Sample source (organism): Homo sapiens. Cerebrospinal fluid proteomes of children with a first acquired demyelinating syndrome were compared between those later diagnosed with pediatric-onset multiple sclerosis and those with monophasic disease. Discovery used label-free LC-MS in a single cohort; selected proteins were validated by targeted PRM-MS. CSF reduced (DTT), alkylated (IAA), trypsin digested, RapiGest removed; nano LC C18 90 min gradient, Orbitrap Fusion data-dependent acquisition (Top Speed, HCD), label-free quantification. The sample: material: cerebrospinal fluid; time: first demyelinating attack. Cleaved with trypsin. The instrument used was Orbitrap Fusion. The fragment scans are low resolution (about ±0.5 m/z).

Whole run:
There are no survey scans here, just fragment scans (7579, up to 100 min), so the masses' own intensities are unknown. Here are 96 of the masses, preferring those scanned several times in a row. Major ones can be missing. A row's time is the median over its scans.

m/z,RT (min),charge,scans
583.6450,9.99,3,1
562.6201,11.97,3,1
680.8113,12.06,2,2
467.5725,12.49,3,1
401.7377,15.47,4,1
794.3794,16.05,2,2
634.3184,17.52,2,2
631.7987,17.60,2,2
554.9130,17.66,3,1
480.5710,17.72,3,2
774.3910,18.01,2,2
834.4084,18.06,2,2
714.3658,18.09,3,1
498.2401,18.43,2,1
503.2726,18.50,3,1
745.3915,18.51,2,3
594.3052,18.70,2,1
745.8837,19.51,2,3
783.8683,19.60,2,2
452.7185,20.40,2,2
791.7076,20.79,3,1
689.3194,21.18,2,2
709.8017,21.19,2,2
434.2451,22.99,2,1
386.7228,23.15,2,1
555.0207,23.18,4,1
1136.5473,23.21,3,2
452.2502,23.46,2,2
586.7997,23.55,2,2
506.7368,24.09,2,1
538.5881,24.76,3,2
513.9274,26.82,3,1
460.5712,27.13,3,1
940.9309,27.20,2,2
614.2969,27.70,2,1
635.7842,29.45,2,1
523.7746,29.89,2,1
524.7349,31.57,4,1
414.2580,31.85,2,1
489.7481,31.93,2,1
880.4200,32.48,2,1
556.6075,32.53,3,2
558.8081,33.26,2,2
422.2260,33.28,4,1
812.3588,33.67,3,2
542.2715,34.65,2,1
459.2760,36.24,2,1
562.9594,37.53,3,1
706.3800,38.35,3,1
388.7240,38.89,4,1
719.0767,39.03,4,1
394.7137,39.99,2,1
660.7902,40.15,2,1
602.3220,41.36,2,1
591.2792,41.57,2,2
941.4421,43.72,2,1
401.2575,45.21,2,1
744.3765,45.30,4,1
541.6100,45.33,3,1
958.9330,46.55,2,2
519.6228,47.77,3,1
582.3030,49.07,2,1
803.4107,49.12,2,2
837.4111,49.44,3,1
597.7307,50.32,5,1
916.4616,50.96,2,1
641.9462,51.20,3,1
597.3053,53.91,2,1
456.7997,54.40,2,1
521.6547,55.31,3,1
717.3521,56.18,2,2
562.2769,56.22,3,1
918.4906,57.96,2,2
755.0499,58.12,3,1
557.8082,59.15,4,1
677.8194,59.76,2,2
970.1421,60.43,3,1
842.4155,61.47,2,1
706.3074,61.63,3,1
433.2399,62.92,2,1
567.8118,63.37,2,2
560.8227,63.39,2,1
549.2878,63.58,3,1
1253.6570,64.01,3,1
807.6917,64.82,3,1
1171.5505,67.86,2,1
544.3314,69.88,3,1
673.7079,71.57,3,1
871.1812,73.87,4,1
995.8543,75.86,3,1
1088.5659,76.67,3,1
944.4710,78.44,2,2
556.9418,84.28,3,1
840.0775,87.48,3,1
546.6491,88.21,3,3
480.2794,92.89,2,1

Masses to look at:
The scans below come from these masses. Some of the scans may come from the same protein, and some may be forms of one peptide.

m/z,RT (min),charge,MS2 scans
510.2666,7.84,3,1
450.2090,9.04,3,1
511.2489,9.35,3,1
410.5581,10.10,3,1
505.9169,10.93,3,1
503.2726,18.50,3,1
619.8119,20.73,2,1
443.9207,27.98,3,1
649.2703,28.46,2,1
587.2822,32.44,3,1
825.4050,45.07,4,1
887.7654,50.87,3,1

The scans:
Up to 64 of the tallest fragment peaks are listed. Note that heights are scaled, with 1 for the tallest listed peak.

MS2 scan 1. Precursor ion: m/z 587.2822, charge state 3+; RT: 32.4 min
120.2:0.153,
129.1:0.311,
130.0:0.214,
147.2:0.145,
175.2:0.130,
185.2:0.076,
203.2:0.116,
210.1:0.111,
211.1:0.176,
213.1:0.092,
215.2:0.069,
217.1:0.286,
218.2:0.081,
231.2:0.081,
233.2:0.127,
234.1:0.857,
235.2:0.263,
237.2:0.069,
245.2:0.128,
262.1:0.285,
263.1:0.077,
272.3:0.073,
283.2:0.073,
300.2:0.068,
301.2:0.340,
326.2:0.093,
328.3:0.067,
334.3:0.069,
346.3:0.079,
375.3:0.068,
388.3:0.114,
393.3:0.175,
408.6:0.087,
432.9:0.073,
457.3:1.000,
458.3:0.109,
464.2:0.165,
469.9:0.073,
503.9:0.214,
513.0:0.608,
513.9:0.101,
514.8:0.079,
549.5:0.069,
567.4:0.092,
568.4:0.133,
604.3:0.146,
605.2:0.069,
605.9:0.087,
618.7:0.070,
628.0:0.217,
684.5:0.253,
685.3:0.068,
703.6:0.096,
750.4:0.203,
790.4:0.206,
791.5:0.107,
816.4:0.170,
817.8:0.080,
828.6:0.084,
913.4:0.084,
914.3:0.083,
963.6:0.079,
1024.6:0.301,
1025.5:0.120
Leading candidate: EYDTPEVTLSYSVEK
Estimated confidence: doubtful
Other candidates: TELLGC(cam)YSDQDFLAK - doubtful
The fragments do not clearly separate these candidates.
Fragment annotation, taking the likeliest candidate:
147.2,y1
375.3,y3
464.2,y8^2
513.0,y9^2
568.4,b10^2
129.1,y1-18
684.5,b12-18^2

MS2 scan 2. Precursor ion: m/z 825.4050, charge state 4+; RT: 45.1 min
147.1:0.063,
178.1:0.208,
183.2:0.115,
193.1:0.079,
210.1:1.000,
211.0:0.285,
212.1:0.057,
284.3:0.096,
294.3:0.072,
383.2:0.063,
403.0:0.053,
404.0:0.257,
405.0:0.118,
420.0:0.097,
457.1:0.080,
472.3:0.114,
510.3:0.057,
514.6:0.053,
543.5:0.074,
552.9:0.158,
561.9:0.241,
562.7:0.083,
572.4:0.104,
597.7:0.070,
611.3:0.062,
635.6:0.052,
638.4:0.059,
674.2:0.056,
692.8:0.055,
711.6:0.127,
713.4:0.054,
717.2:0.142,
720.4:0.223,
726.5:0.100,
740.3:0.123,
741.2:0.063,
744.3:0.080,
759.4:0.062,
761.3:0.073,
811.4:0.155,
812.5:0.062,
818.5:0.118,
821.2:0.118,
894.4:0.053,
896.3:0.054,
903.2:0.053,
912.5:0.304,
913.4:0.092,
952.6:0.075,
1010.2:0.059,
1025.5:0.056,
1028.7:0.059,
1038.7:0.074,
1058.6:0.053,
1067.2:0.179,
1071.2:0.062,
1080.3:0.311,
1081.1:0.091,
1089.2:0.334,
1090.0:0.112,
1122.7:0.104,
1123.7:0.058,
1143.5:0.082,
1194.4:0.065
Leading candidate: SGLDHKFQDDPDGLHQLDGTPLTAEDIVHK
Estimated confidence: confident
Other candidates: none found
Fragment annotation:
147.1,y1
284.3,y2
383.2,y3
611.3,y5
740.3,y6
811.4,y7
912.5,y8
1025.5,y9
1122.7,y10
561.9,y10^2
510.3,b5
638.4,b6
1028.7,b9
1143.5,b10
572.4,b10^2
952.6,b17^2
1010.2,b18^2
1038.7,b19^2
1089.2,b20^2
726.5,b20^3
1194.4,b22^2
894.4,y8-18
1080.3,b20-18^2
457.1,b8^2 or y8^2
821.2,precursor-18^4
741.2,y6+i
812.5,y7+i
1123.7,y10+i

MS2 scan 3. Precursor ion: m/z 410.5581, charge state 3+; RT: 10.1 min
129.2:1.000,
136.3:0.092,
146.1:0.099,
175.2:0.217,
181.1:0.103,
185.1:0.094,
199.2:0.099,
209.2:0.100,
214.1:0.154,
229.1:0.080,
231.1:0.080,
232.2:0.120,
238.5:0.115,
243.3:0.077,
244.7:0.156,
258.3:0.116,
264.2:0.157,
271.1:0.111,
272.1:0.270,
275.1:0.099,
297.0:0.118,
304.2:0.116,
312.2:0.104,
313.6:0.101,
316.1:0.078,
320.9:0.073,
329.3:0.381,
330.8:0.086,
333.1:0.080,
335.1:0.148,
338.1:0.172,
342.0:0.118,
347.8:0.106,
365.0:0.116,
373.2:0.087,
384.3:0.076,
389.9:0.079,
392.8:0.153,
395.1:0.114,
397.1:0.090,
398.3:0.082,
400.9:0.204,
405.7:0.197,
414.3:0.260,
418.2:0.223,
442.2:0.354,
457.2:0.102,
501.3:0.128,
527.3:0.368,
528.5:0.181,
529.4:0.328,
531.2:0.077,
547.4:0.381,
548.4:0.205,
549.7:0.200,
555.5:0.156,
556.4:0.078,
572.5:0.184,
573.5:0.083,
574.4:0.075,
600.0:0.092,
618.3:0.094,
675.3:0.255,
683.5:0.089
Leading candidate: GRDILKENER
Estimated confidence: confident
Other candidates: none found
Fragment annotation:
175.2,y1
304.2,y2
418.2,y3
547.4,y4
675.3,y5
214.1,b2
329.3,b3
442.2,b4
683.5,b6

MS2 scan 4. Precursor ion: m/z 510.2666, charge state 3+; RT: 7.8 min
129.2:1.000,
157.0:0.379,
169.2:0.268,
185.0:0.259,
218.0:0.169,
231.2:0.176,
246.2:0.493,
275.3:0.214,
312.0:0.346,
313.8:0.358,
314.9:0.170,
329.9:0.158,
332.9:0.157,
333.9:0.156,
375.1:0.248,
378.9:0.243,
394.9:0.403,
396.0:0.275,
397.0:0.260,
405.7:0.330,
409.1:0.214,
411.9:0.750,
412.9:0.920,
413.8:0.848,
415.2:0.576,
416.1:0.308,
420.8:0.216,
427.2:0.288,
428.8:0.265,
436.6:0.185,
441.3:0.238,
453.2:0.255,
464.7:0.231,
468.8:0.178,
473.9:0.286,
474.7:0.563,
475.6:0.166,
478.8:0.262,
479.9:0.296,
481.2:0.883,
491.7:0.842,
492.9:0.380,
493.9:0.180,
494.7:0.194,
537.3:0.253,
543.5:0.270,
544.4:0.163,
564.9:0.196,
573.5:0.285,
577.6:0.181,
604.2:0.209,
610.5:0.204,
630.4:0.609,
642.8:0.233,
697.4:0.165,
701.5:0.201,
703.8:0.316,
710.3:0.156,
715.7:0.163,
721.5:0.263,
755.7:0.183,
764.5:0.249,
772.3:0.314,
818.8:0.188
Leading candidate: SPEKEEAKSPAEVK
Estimated confidence: confident
Other candidates: none found
Fragment annotation:
246.2,y2
375.1,y3
543.5,y5
630.4,y6
415.2,y8^2
479.9,y9^2
721.5,y13^2
185.0,b2
129.2,y1-18
157.0,a2

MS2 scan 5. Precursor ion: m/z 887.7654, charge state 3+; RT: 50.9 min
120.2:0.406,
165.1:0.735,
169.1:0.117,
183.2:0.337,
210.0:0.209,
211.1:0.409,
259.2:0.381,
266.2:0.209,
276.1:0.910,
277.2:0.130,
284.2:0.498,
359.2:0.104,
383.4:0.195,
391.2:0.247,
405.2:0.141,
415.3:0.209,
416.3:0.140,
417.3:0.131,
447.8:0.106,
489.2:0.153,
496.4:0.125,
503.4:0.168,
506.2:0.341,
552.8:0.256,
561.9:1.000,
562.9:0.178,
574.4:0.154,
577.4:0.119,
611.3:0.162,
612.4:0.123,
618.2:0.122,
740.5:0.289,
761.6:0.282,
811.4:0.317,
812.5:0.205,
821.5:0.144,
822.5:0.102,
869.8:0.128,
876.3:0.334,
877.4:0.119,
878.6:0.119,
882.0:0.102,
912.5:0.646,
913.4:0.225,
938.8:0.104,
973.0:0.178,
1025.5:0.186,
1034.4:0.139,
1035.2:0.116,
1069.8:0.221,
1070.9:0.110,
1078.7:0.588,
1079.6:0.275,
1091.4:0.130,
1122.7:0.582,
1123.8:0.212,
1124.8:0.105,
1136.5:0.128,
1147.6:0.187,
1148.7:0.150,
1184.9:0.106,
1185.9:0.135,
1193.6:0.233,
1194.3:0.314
Compared with scan 2, this peptide measures about 637.32 Da lighter. Recurring here: scan 2's y2, y3, y5, y6, y7, y8, y10 and y10^2. Shifted by that mass: that scan's b9 to 391.2 (b3 here), b10 to 506.2 (b4 here).
Leading candidate: FQDDPDGLHQLDGTPLTAEDIVHK
Estimated confidence: confident
Other candidates: none found
Fragment annotation:
284.2,y2
383.4,y3
496.4,y4
611.3,y5
740.5,y6
811.4,y7
912.5,y8
1122.7,y10
561.9,y10^2
973.0,y18^2
1078.7,y20^2
1193.6,y22^2
276.1,b2
391.2,b3
506.2,b4
577.4,b10^2
266.2,y2-18
1025.5,b9 or y9
1136.5,b10-17 or y21^2
882.0,precursor-18^3
120.2,imm(F)
812.5,y7+i
913.4,y8+i
1123.8,y10+i

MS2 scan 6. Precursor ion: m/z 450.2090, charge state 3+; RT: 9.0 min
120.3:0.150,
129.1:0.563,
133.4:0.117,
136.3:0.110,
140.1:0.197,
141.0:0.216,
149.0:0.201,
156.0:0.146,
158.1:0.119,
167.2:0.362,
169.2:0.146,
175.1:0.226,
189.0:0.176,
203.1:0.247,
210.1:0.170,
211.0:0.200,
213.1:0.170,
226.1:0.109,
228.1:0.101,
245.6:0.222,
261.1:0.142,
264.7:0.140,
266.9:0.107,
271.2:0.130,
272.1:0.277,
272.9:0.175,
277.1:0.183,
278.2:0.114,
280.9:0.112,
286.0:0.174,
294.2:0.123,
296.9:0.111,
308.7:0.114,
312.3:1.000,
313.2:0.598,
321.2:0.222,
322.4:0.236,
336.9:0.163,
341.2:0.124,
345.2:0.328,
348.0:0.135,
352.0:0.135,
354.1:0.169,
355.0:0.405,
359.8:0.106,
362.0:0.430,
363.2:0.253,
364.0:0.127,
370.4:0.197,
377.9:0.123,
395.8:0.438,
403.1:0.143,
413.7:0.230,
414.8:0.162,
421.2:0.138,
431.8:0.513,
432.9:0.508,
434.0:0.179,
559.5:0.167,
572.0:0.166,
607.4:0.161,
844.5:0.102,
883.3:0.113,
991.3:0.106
Leading candidate: TEKFEADTDHR
Estimated confidence: fairly confident
Other candidates: none found
Fragment annotation:
175.1,y1
312.3,y2
322.4,y5^2
158.1,y1-17
294.2,y2-18
213.1,b2-18
341.2,b3-18
203.1,a2

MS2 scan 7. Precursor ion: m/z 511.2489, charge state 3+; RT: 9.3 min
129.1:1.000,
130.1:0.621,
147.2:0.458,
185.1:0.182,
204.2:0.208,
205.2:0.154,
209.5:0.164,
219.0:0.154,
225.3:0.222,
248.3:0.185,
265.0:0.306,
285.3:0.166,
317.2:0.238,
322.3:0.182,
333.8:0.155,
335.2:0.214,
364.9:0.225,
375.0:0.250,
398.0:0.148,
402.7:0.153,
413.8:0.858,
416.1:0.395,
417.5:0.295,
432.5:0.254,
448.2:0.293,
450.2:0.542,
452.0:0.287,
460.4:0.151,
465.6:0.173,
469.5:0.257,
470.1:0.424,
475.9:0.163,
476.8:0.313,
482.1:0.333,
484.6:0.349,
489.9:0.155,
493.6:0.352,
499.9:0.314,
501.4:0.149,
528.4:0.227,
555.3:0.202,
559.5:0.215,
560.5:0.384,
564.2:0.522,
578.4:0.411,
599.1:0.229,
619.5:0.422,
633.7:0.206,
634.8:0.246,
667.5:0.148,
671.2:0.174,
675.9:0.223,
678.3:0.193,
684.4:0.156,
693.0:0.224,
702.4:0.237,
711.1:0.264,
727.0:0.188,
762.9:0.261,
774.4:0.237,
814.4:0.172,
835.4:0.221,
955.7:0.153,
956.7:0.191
Leading candidate: M(ox)EKEYGSLKDSTK
Estimated confidence: confident
Other candidates: none found
Fragment annotation:
147.2,y1
248.3,y2
335.2,y3
450.2,y4
578.4,y5
835.4,y8
499.9,y9^2
333.8,y9^3
564.2,y10^2
693.0,y12^2
129.1,y1-18
317.2,y3-18

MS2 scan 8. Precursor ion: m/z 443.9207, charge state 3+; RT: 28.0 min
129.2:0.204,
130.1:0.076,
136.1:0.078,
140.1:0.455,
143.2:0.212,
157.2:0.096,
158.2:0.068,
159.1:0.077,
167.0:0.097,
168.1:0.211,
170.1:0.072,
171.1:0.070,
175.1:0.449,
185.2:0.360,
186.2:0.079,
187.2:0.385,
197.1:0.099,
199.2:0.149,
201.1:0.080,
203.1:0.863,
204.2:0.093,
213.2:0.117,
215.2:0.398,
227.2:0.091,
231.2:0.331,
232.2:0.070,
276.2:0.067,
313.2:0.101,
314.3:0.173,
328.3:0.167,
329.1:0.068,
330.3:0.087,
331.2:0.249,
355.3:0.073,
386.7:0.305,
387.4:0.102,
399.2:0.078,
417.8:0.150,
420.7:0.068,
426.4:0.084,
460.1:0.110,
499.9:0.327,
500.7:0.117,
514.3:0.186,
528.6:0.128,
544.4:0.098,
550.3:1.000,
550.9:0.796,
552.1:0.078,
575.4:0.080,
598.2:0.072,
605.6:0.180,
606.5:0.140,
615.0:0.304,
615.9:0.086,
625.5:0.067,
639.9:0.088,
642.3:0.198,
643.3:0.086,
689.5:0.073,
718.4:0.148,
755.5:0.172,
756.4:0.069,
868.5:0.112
Leading candidate: TETLLLQAERR
Estimated confidence: confident
Other candidates: none found
Fragment annotation:
175.1,y1
331.2,y2
460.1,y3
330.3,y5^2
386.7,y6^2
499.9,y8^2
550.3,y9^2
615.0,y10^2
231.2,b2
313.2,y2-18
514.3,y4-17
213.2,b2-18
203.1,a2
314.3,y2-17 or b3-18

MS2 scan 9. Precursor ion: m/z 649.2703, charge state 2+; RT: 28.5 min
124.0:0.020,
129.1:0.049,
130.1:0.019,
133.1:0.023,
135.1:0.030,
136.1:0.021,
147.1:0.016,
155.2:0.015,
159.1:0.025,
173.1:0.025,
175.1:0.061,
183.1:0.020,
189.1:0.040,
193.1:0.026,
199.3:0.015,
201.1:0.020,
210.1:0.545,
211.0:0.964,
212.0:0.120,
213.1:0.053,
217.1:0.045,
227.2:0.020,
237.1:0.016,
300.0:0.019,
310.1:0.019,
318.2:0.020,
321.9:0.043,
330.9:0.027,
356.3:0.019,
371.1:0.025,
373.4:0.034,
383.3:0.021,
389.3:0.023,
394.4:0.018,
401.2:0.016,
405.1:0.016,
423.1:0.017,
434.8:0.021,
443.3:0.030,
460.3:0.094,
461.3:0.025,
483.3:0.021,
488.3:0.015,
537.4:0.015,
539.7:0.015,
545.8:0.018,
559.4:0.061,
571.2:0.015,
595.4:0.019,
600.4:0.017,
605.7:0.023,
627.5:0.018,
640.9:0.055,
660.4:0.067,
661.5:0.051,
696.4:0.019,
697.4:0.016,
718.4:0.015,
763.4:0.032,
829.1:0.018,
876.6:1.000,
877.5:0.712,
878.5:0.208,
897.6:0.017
Leading candidate: EDKADTDTSC(cam)R
Estimated confidence: fairly confident
Other candidates: none found
Fragment annotation:
175.1,y1
373.4,b3
559.4,b5
660.4,b6
876.6,b8
318.2,y2-17
227.2,b2-18
217.1,a2
877.5,b8+i

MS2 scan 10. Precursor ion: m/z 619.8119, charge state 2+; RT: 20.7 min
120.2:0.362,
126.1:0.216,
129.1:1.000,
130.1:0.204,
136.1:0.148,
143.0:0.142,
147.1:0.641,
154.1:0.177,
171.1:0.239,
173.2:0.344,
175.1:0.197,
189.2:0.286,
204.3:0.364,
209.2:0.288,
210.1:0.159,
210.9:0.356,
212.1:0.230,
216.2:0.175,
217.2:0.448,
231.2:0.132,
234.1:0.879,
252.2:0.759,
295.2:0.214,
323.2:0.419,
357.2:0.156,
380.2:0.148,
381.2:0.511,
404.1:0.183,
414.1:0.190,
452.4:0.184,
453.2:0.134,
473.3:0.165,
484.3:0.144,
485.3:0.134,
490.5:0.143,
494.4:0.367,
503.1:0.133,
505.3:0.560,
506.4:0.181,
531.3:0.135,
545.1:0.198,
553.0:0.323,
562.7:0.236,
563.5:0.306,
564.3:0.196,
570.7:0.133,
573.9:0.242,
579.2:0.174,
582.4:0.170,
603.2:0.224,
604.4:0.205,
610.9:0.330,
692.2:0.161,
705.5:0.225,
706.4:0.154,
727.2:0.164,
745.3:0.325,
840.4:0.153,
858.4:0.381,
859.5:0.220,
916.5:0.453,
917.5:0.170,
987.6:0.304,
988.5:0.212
Leading candidate: GGHAGTTYIFSK
Estimated confidence: confident
Other candidates: none found
Fragment annotation:
147.1,y1
234.1,y2
381.2,y3
859.5,y7
916.5,y8
987.6,y9
252.2,b3
323.2,b4
380.2,b5
745.3,b8
858.4,b9
129.1,y1-18
217.2,y2-17
840.4,b9-18
295.2,a4
494.4,y4 or y9^2
582.4,b7 or y11-18^2
610.9,precursor-18^2
120.2,imm(F)
136.1,imm(Y)
917.5,y8+i
988.5,y9+i

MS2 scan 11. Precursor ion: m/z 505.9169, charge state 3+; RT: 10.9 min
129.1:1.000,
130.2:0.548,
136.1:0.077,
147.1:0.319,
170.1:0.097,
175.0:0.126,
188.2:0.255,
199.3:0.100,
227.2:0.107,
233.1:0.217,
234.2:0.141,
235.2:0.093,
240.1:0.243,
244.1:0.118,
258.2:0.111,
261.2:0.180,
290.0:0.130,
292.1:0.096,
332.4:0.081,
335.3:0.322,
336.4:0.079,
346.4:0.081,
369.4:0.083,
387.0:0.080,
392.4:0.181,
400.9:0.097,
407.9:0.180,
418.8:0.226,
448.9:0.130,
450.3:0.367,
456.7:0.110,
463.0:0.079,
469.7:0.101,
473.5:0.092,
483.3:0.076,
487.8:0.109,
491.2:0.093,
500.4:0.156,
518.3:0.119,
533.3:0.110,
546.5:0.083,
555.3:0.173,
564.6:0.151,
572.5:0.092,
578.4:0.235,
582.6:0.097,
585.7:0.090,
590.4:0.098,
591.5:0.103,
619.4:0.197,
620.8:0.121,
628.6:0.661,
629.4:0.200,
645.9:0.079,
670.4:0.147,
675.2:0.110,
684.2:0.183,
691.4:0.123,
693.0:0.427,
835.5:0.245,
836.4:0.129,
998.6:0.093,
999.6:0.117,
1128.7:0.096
Relative to scan 7, the neutral mass is about 16.00 Da lighter. The peaks in common include that scan's y1, y3, y4, y5, y8, y10^2 and y12^2.
Leading candidate: MEKEYGSLKDSTK
Estimated confidence: confident
Other candidates: none found
Fragment annotation:
147.1,y1
335.3,y3
450.3,y4
578.4,y5
290.0,y5^2
691.4,y6
346.4,y6^2
835.5,y8
998.6,y9
564.6,y10^2
628.6,y11^2
693.0,y12^2
261.2,b2
518.3,b4
469.7,b8^2
591.5,b10^2
129.1,y1-18
233.1,a2
136.1,imm(Y)
836.4,y8+i

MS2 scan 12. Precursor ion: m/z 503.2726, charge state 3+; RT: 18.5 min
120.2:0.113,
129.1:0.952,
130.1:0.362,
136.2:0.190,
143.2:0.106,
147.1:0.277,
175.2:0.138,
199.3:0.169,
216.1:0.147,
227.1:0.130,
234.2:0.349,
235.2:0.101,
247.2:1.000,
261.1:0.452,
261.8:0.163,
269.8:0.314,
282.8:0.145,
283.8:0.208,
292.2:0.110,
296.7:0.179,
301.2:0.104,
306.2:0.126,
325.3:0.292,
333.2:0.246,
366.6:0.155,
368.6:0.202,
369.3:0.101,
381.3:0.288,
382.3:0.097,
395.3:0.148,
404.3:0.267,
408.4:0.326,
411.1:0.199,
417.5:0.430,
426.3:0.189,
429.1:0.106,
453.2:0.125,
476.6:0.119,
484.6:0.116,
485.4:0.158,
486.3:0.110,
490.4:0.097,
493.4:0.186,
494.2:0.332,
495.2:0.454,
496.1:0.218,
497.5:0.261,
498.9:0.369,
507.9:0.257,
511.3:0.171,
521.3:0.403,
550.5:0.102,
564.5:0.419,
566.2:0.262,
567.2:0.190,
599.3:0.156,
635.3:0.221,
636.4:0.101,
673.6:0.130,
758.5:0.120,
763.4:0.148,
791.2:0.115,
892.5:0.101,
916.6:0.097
Relative to scan 10, the neutral mass is about 269.19 Da heavier. The peaks in common include that scan's y1, y2, y3 and y8. Moved by the same mass: scan 10's b3 to 521.3 (b5 here).
Leading candidate: LRGGHAGTTYIFSK
Estimated confidence: confident
Other candidates: none found
Fragment annotation:
147.1,y1
234.2,y2
381.3,y3
494.2,y4
758.5,y6
916.6,y8
521.3,b5
261.1,b5^2
296.7,b6^2
325.3,b7^2
426.3,b9^2
507.9,b10^2
564.5,b11^2
129.1,y1-18
216.1,y2-18
498.9,b10-18^2
497.5,precursor-18^3
120.2,imm(F)
382.3,y3+i

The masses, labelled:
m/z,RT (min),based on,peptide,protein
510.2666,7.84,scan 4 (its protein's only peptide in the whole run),SPEKEEAKSPAEVK,NEFH (rests on one peptide)
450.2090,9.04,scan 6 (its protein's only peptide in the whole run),TEKFEADTDHR,ARMH4 (rests on one peptide)
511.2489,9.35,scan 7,M(ox)EKEYGSLKDSTK,SCG3
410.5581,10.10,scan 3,GRDILKENER,CNTN4
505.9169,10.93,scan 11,MEKEYGSLKDSTK,SCG3
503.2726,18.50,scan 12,LRGGHAGTTYIFSK,NRXN1
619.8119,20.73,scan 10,GGHAGTTYIFSK,NRXN1
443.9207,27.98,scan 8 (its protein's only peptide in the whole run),TETLLLQAERR,NICOL1 (rests on one peptide)
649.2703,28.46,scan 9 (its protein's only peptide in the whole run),EDKADTDTSC(cam)R,IQSEC1 (rests on one peptide)
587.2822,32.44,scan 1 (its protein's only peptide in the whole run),EYDTPEVTLSYSVEK (only a guess),"CARD6, if the peptide is right (rests on one peptide)"
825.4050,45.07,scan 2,SGLDHKFQDDPDGLHQLDGTPLTAEDIVHK,SCG3
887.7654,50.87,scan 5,FQDDPDGLHQLDGTPLTAEDIVHK,SCG3

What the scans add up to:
- Scans 2, 5, 7 and 11: 3 peptides of Secretogranin-3 (SCG3, Q8WXD2). These scans cover residues 125-154 and 376-388 of its 468 residues.
- Scans 10 and 12: 2 peptides of Neurexin-1-beta (NRXN1, P58400). These scans cover residues 82-95 of its 472 residues.